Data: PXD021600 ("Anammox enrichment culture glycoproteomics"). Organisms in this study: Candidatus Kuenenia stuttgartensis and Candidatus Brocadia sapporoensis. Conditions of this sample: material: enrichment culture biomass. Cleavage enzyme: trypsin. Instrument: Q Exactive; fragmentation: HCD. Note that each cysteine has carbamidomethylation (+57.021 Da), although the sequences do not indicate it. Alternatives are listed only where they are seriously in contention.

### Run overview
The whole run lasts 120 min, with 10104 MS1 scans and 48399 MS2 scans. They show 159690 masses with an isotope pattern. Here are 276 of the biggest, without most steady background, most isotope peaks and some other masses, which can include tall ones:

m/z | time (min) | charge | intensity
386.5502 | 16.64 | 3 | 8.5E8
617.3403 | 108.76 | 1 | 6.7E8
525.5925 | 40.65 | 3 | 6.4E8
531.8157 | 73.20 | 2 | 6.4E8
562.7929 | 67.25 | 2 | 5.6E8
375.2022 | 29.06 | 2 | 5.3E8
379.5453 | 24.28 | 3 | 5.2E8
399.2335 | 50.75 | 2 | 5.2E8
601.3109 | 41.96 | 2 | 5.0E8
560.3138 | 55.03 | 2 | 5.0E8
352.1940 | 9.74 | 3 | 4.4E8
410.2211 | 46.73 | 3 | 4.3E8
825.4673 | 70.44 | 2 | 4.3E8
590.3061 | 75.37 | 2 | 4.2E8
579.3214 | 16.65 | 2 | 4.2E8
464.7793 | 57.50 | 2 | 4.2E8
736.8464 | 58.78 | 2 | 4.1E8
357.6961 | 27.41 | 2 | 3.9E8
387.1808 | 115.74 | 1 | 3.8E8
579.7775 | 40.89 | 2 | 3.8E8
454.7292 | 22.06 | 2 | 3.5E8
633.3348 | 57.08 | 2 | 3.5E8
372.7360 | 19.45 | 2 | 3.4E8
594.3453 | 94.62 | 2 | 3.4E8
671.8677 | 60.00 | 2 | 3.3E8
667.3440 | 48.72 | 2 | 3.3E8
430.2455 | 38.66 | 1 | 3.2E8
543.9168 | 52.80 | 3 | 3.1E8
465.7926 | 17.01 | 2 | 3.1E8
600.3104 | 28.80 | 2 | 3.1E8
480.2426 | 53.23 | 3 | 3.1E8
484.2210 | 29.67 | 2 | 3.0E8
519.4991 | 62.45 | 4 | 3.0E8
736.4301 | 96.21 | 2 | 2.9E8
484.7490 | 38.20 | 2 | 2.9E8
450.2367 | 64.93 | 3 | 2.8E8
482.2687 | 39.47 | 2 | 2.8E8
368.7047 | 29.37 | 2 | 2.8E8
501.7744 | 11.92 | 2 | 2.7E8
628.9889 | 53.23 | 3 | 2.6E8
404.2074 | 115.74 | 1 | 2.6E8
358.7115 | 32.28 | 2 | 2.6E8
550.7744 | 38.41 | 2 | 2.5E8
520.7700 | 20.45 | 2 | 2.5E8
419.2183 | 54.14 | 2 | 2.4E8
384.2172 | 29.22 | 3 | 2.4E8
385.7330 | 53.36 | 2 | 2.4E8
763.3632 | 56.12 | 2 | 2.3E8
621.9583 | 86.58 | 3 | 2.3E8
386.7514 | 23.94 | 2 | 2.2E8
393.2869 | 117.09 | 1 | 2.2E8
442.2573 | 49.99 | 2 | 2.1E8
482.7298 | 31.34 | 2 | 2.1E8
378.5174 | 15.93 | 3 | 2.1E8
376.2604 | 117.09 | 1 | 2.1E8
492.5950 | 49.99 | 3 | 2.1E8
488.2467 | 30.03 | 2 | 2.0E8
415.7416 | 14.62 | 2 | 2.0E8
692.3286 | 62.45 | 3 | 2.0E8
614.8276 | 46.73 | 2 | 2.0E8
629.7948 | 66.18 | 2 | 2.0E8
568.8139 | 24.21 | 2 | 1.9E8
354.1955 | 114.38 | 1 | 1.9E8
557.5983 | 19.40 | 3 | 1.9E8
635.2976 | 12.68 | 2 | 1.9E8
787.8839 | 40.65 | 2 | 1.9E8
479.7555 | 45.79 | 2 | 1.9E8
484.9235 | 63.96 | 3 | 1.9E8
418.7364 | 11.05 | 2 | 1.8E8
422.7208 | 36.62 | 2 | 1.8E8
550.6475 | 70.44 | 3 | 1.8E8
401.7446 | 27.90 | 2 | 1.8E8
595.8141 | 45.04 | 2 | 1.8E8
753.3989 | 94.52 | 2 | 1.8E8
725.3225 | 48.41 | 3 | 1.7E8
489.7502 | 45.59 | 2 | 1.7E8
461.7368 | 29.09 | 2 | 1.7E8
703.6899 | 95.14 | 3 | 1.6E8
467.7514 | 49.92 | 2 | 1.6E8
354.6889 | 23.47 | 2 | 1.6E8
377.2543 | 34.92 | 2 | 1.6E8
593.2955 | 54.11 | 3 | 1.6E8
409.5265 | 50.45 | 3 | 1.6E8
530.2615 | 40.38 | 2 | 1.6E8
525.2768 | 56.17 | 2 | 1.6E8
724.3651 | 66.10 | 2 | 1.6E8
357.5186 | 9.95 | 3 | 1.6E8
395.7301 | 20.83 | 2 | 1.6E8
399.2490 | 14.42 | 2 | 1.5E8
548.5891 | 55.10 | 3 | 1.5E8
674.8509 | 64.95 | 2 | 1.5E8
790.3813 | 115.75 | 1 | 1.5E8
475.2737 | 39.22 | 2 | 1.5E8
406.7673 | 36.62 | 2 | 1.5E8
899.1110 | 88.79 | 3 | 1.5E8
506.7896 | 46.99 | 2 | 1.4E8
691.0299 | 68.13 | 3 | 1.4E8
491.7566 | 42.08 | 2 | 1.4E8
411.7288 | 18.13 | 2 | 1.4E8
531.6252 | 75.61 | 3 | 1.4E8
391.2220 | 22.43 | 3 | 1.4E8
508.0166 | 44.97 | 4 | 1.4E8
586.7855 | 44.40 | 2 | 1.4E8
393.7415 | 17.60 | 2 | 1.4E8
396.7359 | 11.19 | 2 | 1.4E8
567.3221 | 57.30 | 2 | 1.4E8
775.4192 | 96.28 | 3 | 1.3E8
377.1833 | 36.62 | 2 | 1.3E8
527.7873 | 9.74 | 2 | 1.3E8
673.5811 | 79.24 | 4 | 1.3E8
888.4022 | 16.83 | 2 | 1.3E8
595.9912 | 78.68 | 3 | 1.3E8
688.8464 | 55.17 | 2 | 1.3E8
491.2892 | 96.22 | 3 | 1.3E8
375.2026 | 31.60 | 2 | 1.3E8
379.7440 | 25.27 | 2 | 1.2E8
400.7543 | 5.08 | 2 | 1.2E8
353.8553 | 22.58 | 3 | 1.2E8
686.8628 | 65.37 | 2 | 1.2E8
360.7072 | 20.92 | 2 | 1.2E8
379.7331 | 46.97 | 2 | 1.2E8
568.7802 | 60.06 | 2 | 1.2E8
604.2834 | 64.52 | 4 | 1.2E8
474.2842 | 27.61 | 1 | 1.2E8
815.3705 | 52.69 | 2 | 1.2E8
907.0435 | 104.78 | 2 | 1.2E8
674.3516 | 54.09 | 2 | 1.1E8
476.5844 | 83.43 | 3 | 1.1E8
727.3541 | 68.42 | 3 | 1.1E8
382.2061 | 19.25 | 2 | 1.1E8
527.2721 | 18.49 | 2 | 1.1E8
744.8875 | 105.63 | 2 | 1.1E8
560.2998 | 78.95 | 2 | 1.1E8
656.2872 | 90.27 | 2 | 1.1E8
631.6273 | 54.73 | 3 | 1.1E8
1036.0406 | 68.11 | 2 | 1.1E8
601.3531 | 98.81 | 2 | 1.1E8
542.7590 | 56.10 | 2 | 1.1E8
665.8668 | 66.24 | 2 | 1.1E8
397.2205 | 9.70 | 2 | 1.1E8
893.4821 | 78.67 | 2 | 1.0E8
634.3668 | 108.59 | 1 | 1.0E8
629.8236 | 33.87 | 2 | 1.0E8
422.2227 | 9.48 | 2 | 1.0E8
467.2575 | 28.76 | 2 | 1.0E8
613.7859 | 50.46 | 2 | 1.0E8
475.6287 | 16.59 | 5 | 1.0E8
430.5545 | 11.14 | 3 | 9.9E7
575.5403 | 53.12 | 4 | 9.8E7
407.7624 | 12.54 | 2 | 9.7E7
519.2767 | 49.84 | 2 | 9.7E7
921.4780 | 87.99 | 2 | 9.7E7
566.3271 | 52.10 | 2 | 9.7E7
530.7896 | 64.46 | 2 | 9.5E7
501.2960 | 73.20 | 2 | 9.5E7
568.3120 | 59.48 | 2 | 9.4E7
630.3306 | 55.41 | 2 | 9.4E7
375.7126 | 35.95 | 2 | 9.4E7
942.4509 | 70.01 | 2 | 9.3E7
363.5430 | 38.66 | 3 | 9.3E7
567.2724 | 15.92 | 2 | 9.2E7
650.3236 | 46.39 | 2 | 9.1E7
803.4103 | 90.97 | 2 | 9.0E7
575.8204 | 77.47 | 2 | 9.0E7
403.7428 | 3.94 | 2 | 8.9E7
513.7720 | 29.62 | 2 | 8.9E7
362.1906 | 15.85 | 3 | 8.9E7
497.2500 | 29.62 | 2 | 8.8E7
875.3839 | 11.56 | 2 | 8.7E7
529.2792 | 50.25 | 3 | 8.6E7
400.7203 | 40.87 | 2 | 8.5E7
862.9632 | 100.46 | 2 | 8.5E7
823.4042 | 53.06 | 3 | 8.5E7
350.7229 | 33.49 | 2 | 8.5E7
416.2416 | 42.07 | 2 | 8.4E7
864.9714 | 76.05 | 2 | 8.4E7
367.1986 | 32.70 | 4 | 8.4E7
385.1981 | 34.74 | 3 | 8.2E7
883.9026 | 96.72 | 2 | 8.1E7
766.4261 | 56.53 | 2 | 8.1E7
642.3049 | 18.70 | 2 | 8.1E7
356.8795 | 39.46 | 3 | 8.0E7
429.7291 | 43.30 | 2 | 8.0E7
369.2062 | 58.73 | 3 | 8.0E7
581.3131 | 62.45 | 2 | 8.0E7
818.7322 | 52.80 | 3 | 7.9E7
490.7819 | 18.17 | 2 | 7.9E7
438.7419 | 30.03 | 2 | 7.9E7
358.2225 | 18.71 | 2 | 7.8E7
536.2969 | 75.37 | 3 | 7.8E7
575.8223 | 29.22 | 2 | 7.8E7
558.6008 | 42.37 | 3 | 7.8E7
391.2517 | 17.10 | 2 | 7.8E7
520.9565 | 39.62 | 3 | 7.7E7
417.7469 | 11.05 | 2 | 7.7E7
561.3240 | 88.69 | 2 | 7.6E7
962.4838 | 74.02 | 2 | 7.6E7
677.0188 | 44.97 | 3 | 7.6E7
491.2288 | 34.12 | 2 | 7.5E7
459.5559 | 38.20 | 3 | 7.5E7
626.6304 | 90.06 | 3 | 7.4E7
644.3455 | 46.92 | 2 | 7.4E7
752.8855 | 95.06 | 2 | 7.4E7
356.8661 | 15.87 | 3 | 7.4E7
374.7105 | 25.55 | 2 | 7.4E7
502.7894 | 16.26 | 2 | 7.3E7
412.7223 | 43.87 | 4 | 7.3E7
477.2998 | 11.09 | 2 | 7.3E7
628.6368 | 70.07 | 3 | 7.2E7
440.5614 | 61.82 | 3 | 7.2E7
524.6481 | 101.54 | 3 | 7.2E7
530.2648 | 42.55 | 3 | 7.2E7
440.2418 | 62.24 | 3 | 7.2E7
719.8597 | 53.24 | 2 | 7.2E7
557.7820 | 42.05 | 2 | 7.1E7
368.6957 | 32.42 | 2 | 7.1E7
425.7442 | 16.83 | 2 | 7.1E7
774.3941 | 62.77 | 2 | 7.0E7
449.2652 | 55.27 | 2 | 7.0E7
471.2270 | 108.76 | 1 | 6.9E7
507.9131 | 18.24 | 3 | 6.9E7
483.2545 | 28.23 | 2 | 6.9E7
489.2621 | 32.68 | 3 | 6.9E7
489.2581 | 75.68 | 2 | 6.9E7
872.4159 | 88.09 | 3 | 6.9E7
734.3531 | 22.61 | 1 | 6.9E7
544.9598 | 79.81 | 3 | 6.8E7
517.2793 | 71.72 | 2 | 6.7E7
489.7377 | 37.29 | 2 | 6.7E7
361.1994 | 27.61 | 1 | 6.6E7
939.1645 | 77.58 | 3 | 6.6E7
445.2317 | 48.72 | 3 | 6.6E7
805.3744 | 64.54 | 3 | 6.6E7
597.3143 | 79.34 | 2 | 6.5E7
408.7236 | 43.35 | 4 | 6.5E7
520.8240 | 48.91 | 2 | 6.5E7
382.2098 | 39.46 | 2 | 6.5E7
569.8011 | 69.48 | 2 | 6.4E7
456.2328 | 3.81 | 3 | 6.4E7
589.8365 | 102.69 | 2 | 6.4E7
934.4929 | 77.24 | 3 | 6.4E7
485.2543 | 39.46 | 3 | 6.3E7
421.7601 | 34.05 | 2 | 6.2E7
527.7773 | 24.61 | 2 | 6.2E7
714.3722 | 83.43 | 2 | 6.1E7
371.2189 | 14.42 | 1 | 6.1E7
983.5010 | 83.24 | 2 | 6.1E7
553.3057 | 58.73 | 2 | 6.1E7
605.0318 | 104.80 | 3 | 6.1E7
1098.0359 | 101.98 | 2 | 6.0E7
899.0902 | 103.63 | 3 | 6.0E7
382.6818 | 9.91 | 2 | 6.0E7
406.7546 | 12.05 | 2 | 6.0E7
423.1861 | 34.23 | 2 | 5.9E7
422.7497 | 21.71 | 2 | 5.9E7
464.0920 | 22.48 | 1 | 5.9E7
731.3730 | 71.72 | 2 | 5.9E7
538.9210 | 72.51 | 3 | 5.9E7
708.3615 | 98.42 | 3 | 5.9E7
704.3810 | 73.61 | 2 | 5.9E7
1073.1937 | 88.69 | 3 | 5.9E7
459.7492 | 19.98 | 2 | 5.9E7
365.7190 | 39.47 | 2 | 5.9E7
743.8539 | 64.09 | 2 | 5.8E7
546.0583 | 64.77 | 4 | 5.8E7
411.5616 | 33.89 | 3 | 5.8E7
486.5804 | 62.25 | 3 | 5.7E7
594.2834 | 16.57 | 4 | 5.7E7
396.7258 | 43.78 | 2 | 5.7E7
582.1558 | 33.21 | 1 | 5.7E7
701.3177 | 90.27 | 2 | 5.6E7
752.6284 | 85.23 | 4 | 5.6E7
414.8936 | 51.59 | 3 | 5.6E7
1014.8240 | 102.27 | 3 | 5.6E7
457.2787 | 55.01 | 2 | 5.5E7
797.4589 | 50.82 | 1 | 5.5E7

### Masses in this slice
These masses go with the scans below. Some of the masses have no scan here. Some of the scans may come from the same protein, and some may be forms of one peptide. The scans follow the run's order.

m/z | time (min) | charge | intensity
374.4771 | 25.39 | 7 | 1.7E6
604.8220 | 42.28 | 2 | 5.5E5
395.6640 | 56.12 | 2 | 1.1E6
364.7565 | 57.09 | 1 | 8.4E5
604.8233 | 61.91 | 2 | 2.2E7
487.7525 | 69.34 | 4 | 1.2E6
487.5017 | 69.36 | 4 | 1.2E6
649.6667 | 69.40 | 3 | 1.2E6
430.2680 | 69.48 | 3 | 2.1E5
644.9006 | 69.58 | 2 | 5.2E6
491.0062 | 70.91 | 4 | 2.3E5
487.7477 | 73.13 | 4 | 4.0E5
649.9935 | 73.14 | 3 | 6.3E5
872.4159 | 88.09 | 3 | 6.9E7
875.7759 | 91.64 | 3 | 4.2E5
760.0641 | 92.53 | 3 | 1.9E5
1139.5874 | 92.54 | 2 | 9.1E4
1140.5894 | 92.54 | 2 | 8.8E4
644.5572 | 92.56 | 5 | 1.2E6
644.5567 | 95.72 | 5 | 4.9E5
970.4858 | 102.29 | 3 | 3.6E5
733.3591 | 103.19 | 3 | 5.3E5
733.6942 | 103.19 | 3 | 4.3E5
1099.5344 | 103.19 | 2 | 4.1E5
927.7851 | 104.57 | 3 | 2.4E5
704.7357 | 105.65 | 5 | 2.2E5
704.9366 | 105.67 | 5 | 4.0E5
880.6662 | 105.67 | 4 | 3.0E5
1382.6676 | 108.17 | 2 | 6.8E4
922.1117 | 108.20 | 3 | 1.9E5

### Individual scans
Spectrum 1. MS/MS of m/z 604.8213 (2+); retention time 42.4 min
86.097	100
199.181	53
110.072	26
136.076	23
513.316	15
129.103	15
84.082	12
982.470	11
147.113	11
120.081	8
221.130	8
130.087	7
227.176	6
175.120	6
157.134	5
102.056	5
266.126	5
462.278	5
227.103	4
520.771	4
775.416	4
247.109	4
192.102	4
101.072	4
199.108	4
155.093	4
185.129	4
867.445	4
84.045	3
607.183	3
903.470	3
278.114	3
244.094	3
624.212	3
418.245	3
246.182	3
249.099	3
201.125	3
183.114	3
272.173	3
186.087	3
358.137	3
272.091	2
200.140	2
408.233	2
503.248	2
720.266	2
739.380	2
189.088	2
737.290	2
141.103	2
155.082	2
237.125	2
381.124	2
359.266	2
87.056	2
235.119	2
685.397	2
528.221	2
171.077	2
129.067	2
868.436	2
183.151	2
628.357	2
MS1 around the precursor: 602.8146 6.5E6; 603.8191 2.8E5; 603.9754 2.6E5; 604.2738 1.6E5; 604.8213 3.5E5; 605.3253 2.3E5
Best hit: no peptide assigned

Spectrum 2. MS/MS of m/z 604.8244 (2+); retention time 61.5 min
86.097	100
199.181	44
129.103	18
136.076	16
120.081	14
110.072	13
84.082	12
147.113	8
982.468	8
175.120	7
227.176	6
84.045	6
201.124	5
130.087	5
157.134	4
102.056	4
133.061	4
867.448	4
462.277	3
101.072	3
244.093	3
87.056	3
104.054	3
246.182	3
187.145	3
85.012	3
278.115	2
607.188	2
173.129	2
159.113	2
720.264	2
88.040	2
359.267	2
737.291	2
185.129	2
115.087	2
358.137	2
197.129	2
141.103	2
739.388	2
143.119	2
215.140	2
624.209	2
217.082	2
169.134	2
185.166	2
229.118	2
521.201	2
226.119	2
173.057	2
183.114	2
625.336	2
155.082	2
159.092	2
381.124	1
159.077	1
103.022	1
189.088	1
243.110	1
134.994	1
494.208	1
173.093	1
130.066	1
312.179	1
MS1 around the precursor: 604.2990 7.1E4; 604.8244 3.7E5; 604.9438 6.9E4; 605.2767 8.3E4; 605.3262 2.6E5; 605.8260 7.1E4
Best hit: unknown

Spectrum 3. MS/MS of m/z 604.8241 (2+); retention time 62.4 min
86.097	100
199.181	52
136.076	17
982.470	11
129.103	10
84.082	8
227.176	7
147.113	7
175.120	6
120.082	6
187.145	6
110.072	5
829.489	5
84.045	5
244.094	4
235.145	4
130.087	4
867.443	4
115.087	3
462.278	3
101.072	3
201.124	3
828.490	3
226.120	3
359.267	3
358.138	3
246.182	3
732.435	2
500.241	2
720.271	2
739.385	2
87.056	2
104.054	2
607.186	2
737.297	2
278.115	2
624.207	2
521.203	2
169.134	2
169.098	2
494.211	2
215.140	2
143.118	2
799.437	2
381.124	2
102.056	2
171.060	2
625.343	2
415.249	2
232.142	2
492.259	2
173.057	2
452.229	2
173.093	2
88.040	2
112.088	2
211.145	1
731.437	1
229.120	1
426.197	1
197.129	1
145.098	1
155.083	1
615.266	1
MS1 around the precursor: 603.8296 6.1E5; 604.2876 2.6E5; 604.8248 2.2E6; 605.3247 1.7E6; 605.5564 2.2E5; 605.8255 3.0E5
Best hit: unknown

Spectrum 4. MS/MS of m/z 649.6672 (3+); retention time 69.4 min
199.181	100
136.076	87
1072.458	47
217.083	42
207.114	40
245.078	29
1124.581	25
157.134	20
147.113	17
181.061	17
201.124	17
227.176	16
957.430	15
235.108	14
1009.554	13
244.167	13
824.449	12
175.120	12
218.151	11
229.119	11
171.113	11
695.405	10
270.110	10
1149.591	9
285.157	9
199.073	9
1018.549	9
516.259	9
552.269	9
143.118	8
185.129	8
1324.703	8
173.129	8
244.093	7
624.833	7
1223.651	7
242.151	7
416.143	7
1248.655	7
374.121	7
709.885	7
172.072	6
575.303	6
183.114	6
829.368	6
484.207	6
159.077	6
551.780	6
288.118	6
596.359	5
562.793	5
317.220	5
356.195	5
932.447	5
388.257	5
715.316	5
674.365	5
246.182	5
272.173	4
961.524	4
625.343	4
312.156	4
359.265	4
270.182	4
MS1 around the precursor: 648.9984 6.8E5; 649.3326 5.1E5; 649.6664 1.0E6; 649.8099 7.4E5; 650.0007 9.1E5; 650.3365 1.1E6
Best hit: DENGLAVVMGHEVAHAVAK
Match confidence: confident
Annotation:
147.113 y1
218.151 y2
317.220 y3
388.257 y4
596.359 y6
961.524 y9
1018.549 y10
1149.591 y11
575.303 y11++
1248.655 y12
624.833 y12++
674.365 y13++
709.885 y14++
245.078 b2
416.143 b4
201.124 y2-NH3
217.083 a2
242.151 int. GLA
270.182 int. AVV
285.157 int. NGL
356.195 int. NGLA

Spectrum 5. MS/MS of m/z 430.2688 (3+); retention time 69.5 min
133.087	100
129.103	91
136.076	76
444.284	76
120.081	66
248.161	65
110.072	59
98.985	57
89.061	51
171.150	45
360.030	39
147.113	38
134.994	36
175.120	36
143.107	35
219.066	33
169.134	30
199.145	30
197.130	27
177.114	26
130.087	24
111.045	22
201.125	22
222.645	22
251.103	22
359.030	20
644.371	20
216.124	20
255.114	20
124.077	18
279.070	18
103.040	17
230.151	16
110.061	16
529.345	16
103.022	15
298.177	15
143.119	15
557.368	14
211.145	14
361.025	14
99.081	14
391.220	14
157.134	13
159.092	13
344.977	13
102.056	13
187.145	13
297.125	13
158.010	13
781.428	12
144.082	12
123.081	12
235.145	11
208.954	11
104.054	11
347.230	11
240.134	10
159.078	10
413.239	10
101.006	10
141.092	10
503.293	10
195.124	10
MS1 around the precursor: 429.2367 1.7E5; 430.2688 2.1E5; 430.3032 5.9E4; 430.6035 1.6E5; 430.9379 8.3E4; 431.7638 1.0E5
Best hit: VVVYTGILPVTK
Match confidence: confident
Annotation:
147.113 y1
248.161 y2
347.230 y3
444.284 y4
222.645 y4++
557.368 y5
199.145 b2
129.103 y1-H2O
130.087 y1-NH3
230.151 y2-H2O
171.150 a2
298.177 int. PVT
136.076 imm Y

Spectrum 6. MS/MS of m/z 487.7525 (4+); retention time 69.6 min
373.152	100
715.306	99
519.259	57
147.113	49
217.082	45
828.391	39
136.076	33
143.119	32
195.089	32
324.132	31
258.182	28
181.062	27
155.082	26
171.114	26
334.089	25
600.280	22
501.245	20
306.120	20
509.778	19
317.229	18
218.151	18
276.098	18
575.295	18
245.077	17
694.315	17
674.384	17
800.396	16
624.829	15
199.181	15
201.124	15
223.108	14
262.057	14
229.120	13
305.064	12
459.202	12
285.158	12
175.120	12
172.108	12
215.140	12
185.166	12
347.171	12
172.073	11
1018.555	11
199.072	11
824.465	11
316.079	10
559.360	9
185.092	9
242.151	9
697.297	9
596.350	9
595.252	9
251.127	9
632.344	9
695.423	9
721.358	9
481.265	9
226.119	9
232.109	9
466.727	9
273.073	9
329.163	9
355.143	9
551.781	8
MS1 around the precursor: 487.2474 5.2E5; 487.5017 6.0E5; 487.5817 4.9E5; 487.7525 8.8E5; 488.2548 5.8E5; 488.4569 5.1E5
Best hit: DENGLAVVMGHEVAHAVAK at M+1
Match confidence: probable
Annotation:
147.113 y1
218.151 y2
596.350 y6
695.423 y7
824.465 y8
481.265 y9++
1018.555 y10
509.778 y10++
575.295 y11++
624.829 y12++
245.077 b2
201.124 y2-NH3
217.082 a2

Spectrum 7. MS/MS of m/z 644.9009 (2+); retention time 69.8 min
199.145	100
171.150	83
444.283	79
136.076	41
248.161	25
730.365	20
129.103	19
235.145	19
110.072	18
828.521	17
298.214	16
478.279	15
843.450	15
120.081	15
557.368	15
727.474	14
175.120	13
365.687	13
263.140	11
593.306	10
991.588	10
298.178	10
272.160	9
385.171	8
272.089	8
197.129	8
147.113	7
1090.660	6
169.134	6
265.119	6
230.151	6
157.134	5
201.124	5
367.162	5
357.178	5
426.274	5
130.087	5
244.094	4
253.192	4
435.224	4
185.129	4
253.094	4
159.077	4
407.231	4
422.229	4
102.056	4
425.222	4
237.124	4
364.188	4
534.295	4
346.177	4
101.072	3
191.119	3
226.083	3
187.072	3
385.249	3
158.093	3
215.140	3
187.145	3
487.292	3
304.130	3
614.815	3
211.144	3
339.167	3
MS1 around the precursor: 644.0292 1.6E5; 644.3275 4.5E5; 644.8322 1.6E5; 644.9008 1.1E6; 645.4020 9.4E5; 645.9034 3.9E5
Same neutral mass as scan 5, in a different charge state and at about the same time. Recurring here: scan 5's b2, y1, y2, y4 and y5.
Best hit: VVVYTGILPVTK
Match confidence: confident
Annotation:
147.113 y1
248.161 y2
444.283 y4
557.368 y5
727.474 y7
828.521 y8
991.588 y9
1090.660 y10
199.145 b2
298.214 b3
129.103 y1-H2O
130.087 y1-NH3
230.151 y2-H2O
426.274 y4-H2O
487.292 y9-H2O++
171.150 a2
159.077 int. TG
169.134 int. PV-CO
197.129 int. PV
201.124 int. VT
211.144 int. LP
235.145 int. VY-CO
237.124 int. YT-CO
263.140 int. VY
265.119 int. YT
272.160 int. TGI
298.178 int. PVT
346.177 int. VYT-H2O
364.188 int. VYT
385.249 int. TGIL
435.224 int. YTGI
136.076 imm Y

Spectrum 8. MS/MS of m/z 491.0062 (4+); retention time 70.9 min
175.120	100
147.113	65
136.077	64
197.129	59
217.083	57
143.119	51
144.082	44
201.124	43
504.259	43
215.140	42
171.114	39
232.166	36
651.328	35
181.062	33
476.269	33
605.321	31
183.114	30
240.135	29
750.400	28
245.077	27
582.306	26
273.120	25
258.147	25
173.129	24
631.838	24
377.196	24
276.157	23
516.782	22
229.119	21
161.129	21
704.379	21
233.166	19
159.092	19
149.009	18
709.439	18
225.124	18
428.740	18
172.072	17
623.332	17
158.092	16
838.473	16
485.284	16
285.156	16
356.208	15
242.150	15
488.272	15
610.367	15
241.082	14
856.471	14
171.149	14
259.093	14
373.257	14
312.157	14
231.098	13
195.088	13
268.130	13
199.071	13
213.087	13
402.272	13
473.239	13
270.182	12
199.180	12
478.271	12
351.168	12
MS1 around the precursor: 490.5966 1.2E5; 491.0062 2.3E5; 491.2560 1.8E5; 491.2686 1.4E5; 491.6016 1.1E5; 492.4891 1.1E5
Best hit: not identified

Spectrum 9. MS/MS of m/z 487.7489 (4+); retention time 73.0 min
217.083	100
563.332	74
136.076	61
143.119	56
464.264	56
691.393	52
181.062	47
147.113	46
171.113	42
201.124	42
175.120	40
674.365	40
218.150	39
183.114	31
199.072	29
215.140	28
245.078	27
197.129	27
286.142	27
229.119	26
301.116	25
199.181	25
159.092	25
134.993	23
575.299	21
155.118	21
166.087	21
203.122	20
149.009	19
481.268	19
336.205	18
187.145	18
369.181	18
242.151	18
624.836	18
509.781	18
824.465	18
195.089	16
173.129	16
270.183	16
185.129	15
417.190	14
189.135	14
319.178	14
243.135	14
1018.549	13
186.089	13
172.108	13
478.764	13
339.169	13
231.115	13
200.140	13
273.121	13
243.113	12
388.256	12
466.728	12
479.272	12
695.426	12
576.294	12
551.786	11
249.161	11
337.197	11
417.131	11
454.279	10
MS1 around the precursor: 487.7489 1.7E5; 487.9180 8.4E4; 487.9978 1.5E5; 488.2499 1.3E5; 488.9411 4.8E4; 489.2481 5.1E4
Relative to scan 4, the neutral mass is about 0.99 Da heavier. The peaks in common include that scan's b2, y1, y2, y4, y10, y11++, y12++ and y13++. Moved by the same mass: scan 4's b4 to 417.131.
Best hit: DEN[Deamidated]GLAVVMGHEVAHAVAK
Match confidence: probable
Annotation:
147.113 y1
218.150 y2
388.256 y4
695.426 y7
824.465 y8
481.268 y9++
1018.549 y10
509.781 y10++
575.299 y11++
624.836 y12++
674.365 y13++
245.078 b2
417.131 b4
200.140 y2-H2O
201.124 y2-NH3
217.083 a2
242.151 int. GLA
270.183 int. AVV
286.142 int. N[Deamidated]GL

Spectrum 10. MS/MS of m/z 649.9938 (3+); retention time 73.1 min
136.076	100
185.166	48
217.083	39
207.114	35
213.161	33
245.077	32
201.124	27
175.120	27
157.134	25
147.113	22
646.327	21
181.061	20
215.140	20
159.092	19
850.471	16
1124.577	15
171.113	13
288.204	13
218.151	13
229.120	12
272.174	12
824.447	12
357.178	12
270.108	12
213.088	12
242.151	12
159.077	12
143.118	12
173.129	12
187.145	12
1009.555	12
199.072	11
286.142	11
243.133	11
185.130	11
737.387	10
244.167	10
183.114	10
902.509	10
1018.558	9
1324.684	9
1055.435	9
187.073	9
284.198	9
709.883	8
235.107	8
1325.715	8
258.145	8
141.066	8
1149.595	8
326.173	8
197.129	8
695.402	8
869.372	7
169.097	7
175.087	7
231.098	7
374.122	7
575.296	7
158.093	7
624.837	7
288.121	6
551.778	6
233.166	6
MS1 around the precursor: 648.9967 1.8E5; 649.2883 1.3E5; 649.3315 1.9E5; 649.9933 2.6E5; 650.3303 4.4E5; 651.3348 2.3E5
Same neutral mass as scan 9, at another charge and at about the same time. Recurring here: scan 9's b2, y1, y2, y8, y10, y11++ and y12++.
Best hit: DEN[Deamidated]GLAVVMGHEVAHAVAK
Match confidence: likely
Annotation:
147.113 y1
218.151 y2
824.447 y8
1018.558 y10
1149.595 y11
575.296 y11++
624.837 y12++
709.883 y14++
245.077 b2
201.124 y2-NH3
217.083 a2

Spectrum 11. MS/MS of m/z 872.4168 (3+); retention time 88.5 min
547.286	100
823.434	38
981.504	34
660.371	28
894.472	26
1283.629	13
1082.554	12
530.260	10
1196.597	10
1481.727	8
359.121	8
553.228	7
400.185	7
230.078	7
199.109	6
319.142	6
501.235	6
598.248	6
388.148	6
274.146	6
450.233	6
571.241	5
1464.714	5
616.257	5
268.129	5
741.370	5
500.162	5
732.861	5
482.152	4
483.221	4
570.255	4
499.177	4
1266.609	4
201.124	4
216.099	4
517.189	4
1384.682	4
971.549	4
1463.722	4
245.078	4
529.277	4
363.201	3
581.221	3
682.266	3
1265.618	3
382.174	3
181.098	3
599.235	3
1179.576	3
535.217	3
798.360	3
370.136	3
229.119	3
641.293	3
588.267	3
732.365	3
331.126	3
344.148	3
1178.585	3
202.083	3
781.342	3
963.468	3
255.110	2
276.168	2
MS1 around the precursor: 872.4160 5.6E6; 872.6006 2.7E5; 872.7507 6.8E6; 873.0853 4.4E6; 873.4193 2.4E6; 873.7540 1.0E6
Best hit: no peptide assigned

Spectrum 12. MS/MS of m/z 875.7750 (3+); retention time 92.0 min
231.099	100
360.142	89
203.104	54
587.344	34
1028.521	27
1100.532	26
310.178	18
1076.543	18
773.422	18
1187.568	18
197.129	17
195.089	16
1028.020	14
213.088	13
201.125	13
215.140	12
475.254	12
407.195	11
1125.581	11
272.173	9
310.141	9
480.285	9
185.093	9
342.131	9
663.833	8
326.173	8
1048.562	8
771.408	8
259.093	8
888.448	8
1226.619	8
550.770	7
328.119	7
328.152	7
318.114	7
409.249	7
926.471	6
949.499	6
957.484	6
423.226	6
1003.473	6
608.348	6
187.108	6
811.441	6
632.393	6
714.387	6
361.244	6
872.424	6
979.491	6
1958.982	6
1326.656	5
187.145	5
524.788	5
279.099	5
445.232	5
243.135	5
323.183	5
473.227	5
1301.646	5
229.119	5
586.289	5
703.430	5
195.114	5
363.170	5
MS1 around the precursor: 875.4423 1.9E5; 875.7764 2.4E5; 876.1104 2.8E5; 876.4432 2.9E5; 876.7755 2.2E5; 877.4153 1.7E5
Best hit: no peptide assigned
Several fragments fit a peptide of similar m/z: GHKPVIAMDVYDISPDDWPETLK (3+, m/z 876.11): b2 195.089, b3 323.183, y3 361.244, y5 587.344, b7 703.430, y6 773.422, y7 888.448, b9 949.499, y8 1003.473, b10 1048.562, y9 1100.532, b12 1326.656

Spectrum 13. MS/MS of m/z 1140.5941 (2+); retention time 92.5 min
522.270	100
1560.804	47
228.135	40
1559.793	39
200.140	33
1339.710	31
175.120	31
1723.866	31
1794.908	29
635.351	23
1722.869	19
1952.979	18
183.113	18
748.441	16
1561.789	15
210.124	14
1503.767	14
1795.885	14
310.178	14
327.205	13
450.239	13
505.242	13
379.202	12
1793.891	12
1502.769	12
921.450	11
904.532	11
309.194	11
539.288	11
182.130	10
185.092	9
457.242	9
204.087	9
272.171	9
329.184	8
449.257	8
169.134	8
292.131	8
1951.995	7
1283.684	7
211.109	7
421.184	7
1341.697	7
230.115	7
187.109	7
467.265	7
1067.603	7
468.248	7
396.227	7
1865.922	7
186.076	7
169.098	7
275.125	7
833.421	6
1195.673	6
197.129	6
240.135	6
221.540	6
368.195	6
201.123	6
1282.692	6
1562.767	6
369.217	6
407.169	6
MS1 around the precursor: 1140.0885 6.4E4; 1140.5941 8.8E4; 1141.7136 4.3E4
Best hit: QVVSAAYGYGSQYGVLLPYSR at M+2
Match confidence: confident
Annotation:
175.120 y1
522.270 y4
635.351 y5
748.441 y6
904.532 y8
1067.603 y9
1282.692 y11
1339.710 y12
1502.769 y13
1559.793 y14
1722.869 y15
1793.891 y16
228.135 b2
327.205 b3
505.242 y4-NH3
210.124 b2-H2O
211.109 b2-NH3
309.194 b3-H2O
310.178 b3-NH3
396.227 b4-H2O
467.265 b5-H2O
468.248 b5-NH3
539.288 b6-NH3
921.450 b9-H2O
200.140 a2
169.098 int. VS-H2O
187.109 int. VS
230.115 int. SAA
292.131 int. QY
329.184 int. VSAA
1283.684 y11 isotope
1503.767 y13 isotope
1560.804 y14 isotope
1723.866 y15 isotope
1794.908 y16 isotope

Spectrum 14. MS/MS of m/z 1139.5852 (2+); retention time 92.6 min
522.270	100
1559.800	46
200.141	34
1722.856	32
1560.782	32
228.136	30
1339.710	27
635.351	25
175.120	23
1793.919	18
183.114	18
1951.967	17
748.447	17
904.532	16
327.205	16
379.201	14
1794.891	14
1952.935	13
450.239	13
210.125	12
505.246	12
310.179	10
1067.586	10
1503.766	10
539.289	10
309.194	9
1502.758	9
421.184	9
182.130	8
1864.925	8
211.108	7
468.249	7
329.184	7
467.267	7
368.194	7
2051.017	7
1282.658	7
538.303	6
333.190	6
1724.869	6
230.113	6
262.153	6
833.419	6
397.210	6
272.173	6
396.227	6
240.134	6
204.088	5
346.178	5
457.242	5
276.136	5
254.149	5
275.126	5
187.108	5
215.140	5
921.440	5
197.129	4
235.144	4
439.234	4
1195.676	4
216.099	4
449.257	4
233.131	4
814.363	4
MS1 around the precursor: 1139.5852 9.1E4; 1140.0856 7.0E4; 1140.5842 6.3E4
Best hit: QVVSAAYGYGSQYGVLLPYSR
Match confidence: confident
Annotation:
175.120 y1
262.153 y2
522.270 y4
635.351 y5
748.447 y6
904.532 y8
1067.586 y9
1195.676 y10
1339.710 y12
1502.758 y13
1559.800 y14
1722.856 y15
1793.919 y16
1864.925 y17
1951.967 y18
2051.017 y19
228.136 b2
327.205 b3
505.246 y4-NH3
210.125 b2-H2O
211.108 b2-NH3
309.194 b3-H2O
310.179 b3-NH3
396.227 b4-H2O
397.210 b4-NH3
467.267 b5-H2O
468.249 b5-NH3
538.303 b6-H2O
539.289 b6-NH3
921.440 b9-H2O
200.141 a2
187.108 int. VS
216.099 int. SQ
230.113 int. SAA
329.184 int. VSAA
1503.766 y13 isotope

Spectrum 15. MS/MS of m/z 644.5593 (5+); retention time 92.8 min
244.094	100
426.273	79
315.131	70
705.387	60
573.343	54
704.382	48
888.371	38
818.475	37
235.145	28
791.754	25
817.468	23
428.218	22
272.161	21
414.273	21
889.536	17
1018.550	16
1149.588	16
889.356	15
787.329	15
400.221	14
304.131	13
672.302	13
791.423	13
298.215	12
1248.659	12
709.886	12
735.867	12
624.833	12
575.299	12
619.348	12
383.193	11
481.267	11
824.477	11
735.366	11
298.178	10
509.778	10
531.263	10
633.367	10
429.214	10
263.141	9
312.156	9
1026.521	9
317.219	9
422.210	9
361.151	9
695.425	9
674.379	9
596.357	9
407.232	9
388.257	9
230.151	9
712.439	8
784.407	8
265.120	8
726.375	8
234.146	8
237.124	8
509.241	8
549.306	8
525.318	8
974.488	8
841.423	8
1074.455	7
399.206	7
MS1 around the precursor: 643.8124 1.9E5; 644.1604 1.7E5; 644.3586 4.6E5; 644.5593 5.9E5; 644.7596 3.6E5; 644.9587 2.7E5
Best hit: VVVYTGILPVTKDENGLAVVMGHEVAHAVAK at M+2
Match confidence: possible
Alternatives: VVVYTGILPVTKDEN[Deamidated]GLAVVMGHEVAHAVAK at M+1, possible
The 1 Da shift has two readings: isotope or deamidation.
Annotation (best match):
317.219 y3
388.257 y4
525.318 y5
596.357 y6
695.425 y7
481.267 y9++
1018.550 y10
509.778 y10++
1149.588 y11
575.299 y11++
1248.659 y12
624.833 y12++
709.886 y14++
791.423 y23+++
298.215 b3
619.348 b6
791.754 y23+++ isotope

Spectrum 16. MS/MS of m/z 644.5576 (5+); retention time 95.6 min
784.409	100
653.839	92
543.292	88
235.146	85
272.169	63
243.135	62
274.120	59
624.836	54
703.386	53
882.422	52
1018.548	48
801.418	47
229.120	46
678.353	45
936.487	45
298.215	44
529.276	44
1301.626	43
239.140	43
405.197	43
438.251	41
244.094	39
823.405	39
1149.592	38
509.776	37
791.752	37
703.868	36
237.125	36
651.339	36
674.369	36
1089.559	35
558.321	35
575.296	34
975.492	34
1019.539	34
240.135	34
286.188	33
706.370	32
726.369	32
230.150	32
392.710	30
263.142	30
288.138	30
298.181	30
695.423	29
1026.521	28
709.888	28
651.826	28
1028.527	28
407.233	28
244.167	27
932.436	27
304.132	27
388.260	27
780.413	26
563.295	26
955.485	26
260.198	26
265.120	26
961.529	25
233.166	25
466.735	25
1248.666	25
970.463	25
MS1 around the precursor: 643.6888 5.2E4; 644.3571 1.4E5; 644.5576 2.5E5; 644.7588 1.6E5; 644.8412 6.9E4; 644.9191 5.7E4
Best hit: VVVYTGILPVTKDEN[Deamidated]GLAVVMGHEVAHAVAK at M+1
Match confidence: possible
Alternatives: VVVYTGILPVTKDENGLAVVMGHEVAHAVAK at M+2, possible
The 1 Da shift has two readings: isotope or deamidation.
Annotation (best match):
388.260 y4
695.423 y7
961.529 y9
1018.548 y10
509.776 y10++
1149.592 y11
575.296 y11++
1248.666 y12
624.836 y12++
674.369 y13++
709.888 y14++
726.369 y21+++
791.752 y23+++
298.215 b3

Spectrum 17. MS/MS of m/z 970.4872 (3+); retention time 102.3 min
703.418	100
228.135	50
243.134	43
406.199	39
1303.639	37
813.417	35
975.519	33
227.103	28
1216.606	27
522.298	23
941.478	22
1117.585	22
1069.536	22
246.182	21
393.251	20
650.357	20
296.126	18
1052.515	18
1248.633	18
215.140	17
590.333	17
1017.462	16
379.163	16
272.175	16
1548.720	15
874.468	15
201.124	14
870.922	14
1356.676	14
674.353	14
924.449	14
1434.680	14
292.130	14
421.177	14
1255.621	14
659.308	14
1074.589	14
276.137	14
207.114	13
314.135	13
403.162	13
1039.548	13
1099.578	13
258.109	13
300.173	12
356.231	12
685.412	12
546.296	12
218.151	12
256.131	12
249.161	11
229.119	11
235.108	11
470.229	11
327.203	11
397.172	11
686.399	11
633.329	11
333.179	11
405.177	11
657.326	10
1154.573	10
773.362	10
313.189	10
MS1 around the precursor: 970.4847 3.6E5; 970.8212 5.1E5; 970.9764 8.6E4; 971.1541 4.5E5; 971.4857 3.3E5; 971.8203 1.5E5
Best hit: KQVSFIPESTMLNMSFQQYQEFVK
Match confidence: confident
Annotation:
246.182 y2
393.251 y3
522.298 y4
650.357 y5
813.417 y6
941.478 y7
1069.536 y8
1216.606 y9
1303.639 y10
1434.680 y11
1548.720 y12
356.231 b3
590.333 b5
703.418 b6
1117.585 b10
1248.633 b11
633.329 y5-NH3
924.449 y7-NH3
1052.515 y8-NH3
685.412 b6-H2O
1099.578 b10-H2O
207.114 int. SF-CO
227.103 int. PE
228.135 int. QV
235.108 int. SF
258.109 int. QE
276.137 int. FQ
292.130 int. QY
296.126 int. PES-H2O
314.135 int. PES
403.162 int. YQE-H2O
405.177 int. QEF
421.177 int. YQE
659.308 int. PESTML

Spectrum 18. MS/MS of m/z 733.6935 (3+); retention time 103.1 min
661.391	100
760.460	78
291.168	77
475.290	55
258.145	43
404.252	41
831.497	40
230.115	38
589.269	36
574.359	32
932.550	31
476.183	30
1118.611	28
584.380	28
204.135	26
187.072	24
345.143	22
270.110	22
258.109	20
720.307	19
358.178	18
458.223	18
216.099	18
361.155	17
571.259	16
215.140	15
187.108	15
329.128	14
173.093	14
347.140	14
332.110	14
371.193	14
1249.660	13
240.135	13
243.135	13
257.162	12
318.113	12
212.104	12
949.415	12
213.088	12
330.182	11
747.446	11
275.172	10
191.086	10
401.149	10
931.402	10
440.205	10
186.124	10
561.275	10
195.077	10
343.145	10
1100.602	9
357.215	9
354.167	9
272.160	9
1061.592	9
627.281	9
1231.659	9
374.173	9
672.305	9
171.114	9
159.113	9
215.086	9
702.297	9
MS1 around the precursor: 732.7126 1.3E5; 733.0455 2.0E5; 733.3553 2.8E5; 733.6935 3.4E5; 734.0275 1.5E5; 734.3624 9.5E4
Best hit: MSQELMTQMGETAVSVALSGK at M+1
Match confidence: confident
Annotation:
204.135 y2
291.168 y3
404.252 y4
475.290 y5
574.359 y6
661.391 y7
760.460 y8
831.497 y9
932.550 y10
1061.592 y11
1118.611 y12
1249.660 y13
347.140 b3
476.183 b4
589.269 b5
720.307 b6
949.415 b8
186.124 y2-H2O
187.108 y2-NH3
1100.602 y12-H2O
329.128 b3-H2O
571.259 b5-H2O
702.297 b6-H2O
931.402 b8-H2O
191.086 a2
561.275 a5
171.114 int. AV
173.093 int. TA
187.072 int. GE
212.104 int. TQ-H2O
215.140 int. EL-CO
216.099 int. SQ
230.115 int. TQ
240.135 int. AVS-H2O
243.135 int. EL
258.109 int. QE
258.145 int. AVS
272.160 int. TAV
318.113 int. MGE
343.145 int. MTQ-H2O
345.143 int. SQE
357.215 int. AVSV
361.155 int. MTQ
371.193 int. QEL
458.223 int. SQEL

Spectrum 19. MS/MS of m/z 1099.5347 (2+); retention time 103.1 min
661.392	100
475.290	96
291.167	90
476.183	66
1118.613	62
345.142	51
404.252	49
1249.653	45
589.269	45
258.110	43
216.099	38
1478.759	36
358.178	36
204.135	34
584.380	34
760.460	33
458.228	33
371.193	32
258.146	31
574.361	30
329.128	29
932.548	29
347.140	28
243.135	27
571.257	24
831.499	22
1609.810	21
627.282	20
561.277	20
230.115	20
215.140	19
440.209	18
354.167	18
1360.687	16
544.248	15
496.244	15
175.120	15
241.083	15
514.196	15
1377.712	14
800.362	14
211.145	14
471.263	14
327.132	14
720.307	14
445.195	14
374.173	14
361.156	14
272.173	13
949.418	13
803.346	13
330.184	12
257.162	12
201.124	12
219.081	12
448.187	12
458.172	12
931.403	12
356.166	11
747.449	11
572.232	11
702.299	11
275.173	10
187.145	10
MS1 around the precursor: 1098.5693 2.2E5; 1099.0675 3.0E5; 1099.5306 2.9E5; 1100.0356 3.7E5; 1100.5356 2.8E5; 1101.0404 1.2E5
Best hit: MSQELMTQMGETAVSVALSGK
Match confidence: confident
Annotation:
204.135 y2
291.167 y3
404.252 y4
475.290 y5
574.361 y6
661.392 y7
760.460 y8
831.499 y9
932.548 y10
1118.613 y12
1249.653 y13
1377.712 y14
1478.759 y15
1609.810 y16
219.081 b2
347.140 b3
476.183 b4
589.269 b5
720.307 b6
949.418 b8
1360.687 y14-NH3
329.128 b3-H2O
458.172 b4-H2O
571.257 b5-H2O
702.299 b6-H2O
803.346 b7-H2O
931.403 b8-H2O
448.187 a4
561.277 a5
201.124 int. LS
215.140 int. EL-CO
216.099 int. SQ
230.115 int. TQ
243.135 int. EL
258.110 int. QE
258.146 int. AVS
327.132 int. SQE-H2O
345.142 int. SQE
361.156 int. MTQ
371.193 int. QEL
458.228 int. SQEL

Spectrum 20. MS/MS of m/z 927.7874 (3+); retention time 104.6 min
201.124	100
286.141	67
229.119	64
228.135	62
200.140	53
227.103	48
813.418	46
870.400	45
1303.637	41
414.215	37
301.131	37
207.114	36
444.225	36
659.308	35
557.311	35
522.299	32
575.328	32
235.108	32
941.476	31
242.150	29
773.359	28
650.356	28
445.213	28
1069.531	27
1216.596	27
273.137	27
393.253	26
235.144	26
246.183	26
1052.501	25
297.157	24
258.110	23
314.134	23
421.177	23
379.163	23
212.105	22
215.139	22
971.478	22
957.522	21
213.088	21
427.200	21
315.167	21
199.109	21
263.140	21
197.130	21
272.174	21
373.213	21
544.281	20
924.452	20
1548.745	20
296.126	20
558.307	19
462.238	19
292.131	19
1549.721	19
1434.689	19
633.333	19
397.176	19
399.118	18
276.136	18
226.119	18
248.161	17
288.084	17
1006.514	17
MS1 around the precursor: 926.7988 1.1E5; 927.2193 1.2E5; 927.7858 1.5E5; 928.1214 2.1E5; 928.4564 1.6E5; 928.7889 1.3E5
Against scan 17, this peptide measures about 128.10 Da lighter. Recurring here: scan 17's y5, y6, y7, y8, y9, y10, y11 and y12. Shifted by that mass: scan 17's b3 to 228.135 (b2 here), b5 to 462.238 (b4 here), b6 to 575.328 (b5 here).
Best hit: QVSFIPESTMLNMSFQQYQEFVK
Match confidence: confident
Annotation:
246.183 y2
393.253 y3
197.130 y3++
522.299 y4
650.356 y5
813.418 y6
941.476 y7
1069.531 y8
1216.596 y9
1303.637 y10
1434.689 y11
1548.745 y12
228.135 b2
315.167 b3
462.238 b4
575.328 b5
633.333 y5-NH3
924.452 y7-NH3
1052.501 y8-NH3
297.157 b3-H2O
444.225 b4-H2O
445.213 b4-NH3
557.311 b5-H2O
558.307 b5-NH3
971.478 b9-H2O
200.140 a2
296.126 int. PES-H2O
314.134 int. PES
421.177 int. YQE
659.308 int. PESTML

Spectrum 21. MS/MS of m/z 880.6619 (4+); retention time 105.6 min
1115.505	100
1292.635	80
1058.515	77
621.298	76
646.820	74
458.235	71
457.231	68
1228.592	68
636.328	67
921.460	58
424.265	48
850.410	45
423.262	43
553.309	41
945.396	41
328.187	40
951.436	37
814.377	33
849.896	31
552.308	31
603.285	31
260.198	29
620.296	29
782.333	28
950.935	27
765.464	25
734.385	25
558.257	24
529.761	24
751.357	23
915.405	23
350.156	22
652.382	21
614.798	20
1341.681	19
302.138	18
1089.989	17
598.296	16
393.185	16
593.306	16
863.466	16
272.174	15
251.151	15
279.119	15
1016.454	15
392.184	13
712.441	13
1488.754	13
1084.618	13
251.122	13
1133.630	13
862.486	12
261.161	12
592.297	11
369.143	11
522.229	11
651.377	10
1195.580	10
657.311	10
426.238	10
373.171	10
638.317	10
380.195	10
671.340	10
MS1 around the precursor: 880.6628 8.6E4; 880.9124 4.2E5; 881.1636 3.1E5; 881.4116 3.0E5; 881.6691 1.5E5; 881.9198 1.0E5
Best hit: LHESEADYLGLIFMAMAGYDPHHAVDFWQR
Match confidence: confident
Annotation:
636.328 y4
751.357 y5
921.460 y7
1058.515 y8
529.761 y8++
1195.580 y9
598.296 y9++
1292.635 y10
646.820 y10++
814.377 y13++
849.896 y14++
950.935 y16++
1016.454 y17++
1089.989 y18++
251.151 b2
380.195 b3
782.333 b7
945.396 b8
1115.505 b10
558.257 b10++
1228.592 b11
614.798 b11++
1341.681 b12
671.340 b12++
1488.754 b13
251.122 int. FM-CO
261.161 int. IF
279.119 int. FM
350.156 int. FMA
392.184 int. DYL
657.311 int. PHHAVD
951.436 y16++ isotope

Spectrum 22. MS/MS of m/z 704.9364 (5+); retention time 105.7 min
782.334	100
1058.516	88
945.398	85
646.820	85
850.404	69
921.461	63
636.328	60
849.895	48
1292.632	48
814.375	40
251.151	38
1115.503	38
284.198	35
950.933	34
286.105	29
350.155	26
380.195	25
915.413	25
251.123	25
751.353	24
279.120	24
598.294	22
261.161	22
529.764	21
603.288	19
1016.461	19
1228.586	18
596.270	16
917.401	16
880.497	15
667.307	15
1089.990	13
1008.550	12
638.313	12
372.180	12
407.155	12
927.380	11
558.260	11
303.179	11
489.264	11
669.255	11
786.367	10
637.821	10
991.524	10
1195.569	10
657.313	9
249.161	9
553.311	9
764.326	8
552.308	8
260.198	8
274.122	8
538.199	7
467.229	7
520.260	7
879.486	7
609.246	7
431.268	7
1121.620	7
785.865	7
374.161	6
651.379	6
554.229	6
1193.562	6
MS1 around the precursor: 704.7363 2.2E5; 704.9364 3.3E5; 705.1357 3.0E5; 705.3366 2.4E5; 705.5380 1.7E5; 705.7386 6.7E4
Best hit: LHESEADYLGLIFMAMAGYDPHHAVDFWQR at M+1
Match confidence: confident
Annotation:
303.179 y2
489.264 y3
636.328 y4
751.353 y5
921.461 y7
1058.516 y8
529.764 y8++
1195.569 y9
598.294 y9++
1292.632 y10
646.820 y10++
785.865 y12++
814.375 y13++
849.895 y14++
915.413 y15++
950.933 y16++
1016.461 y17++
1089.990 y18++
251.151 b2
380.195 b3
467.229 b4
596.270 b5
667.307 b6
782.334 b7
945.398 b8
1115.503 b10
558.260 b10++
1228.586 b11
638.313 y10-NH3++
764.326 b7-H2O
927.380 b8-H2O
917.401 a8
261.161 int. IF
274.122 int. AMA
284.198 int. LGL
350.155 int. FMA
372.180 int. PHH
407.155 int. AGYD
431.268 int. GLIF
657.313 int. PHHAVD
786.367 y12++ isotope
850.404 y14++ isotope

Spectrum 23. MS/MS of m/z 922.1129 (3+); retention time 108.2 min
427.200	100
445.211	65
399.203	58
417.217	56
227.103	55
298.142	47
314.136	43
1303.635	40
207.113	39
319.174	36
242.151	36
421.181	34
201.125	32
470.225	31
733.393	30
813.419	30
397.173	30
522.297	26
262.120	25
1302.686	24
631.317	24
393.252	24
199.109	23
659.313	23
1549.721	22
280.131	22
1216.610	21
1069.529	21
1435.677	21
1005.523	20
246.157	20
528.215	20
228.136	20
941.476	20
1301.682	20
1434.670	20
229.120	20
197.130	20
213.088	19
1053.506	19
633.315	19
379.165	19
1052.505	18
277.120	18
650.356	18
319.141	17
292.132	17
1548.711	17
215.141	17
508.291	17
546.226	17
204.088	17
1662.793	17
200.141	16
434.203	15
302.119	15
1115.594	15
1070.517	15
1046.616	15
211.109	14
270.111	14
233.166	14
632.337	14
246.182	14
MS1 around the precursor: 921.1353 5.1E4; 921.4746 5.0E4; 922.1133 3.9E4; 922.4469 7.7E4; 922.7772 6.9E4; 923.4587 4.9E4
Relative to scan 20, this peptide measures about 17.02 Da lighter. Recurring here: that scan's y3++, y4, y5, y6, y7, y8, y10 and y11. Shifted by that mass: scan 20's b2 to 211.109, b3 to 298.142, b4 to 445.211.
Best hit: [Gln->pyro-Glu]-QVSFIPESTMLNMSFQQYQEFVK
Match confidence: confident
Annotation:
246.182 y2
393.252 y3
197.130 y3++
522.297 y4
650.356 y5
813.419 y6
941.476 y7
1069.529 y8
1303.635 y10
1434.670 y11
211.109 b2
298.142 b3
445.211 b4
1216.610 b11
1548.711 b14
632.337 y5-H2O
1052.505 y8-NH3
280.131 b3-H2O
427.200 b4-H2O
417.217 a4
314.136 int. PES
546.226 int. PESTM
659.313 int. PESTML
1053.506 y8-NH3 isotope
1435.677 y11 isotope
1549.721 b14 isotope

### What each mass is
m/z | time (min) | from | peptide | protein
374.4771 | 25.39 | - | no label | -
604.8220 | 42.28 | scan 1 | no label | -
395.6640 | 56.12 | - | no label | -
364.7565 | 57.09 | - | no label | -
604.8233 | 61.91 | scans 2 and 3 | no label | -
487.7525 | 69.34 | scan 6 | DENGLAVVMGHEVAHAVAK at M+1 | Exported protein (Q1PYF1)
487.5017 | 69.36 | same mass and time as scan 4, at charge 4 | DENGLAVVMGHEVAHAVAK | Exported protein (Q1PYF1)
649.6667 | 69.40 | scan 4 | DENGLAVVMGHEVAHAVAK | Exported protein (Q1PYF1)
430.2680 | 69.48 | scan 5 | VVVYTGILPVTK | Exported protein (Q1PYF1)
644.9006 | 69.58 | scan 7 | VVVYTGILPVTK | Exported protein (Q1PYF1)
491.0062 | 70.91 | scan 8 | no label | -
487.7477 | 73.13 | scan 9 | DEN[Deamidated]GLAVVMGHEVAHAVAK | Exported protein (Q1PYF1)
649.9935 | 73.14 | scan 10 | DEN[Deamidated]GLAVVMGHEVAHAVAK (uncertain) | Exported protein (Q1PYF1), if the peptide is right
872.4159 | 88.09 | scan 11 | no label | -
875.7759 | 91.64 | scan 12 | no label | -
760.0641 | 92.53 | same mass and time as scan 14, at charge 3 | QVVSAAYGYGSQYGVLLPYSR | Exported protein (Q1PYF1)
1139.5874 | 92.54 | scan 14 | QVVSAAYGYGSQYGVLLPYSR | Exported protein (Q1PYF1)
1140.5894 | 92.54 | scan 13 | QVVSAAYGYGSQYGVLLPYSR at M+2 | Exported protein (Q1PYF1)
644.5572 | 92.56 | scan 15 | VVVYTGILPVTKDENGLAVVMGHEVAHAVAK at M+2 (uncertain) | Exported protein (Q1PYF1)
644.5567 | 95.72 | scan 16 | VVVYTGILPVTKDEN[Deamidated]GLAVVMGHEVAHAVAK at M+1 (uncertain) | Exported protein (Q1PYF1)
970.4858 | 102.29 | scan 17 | KQVSFIPESTMLNMSFQQYQEFVK | Exported protein (Q1PYF1)
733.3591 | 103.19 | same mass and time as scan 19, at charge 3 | MSQELMTQMGETAVSVALSGK | Exported protein (Q1PYF1)
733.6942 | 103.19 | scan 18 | MSQELMTQMGETAVSVALSGK at M+1 | Exported protein (Q1PYF1)
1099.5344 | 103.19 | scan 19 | MSQELMTQMGETAVSVALSGK | Exported protein (Q1PYF1)
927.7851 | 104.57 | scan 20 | QVSFIPESTMLNMSFQQYQEFVK | Exported protein (Q1PYF1)
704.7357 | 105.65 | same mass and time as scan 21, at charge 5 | LHESEADYLGLIFMAMAGYDPHHAVDFWQR | Exported protein (Q1PYF1)
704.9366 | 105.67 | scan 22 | LHESEADYLGLIFMAMAGYDPHHAVDFWQR at M+1 | Exported protein (Q1PYF1)
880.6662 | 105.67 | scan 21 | LHESEADYLGLIFMAMAGYDPHHAVDFWQR | Exported protein (Q1PYF1)
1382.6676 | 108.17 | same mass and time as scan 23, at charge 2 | [Gln->pyro-Glu]-QVSFIPESTMLNMSFQQYQEFVK | Exported protein (Q1PYF1)
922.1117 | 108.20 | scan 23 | [Gln->pyro-Glu]-QVSFIPESTMLNMSFQQYQEFVK | Exported protein (Q1PYF1)

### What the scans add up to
- Scans 4, 5, 6, 7, 9, 13, 14, 15, 16, 17, 18, 19, 20, 21, 22 and 23: 8 peptides of Exported protein (KsCSTR_11460, Q1PYF1, Kuenenia stuttgartiensis). These scans cover residues 31-54, 117-147, 153-173 and 179-229 of its 273 residues. Scan 10 may belong here too.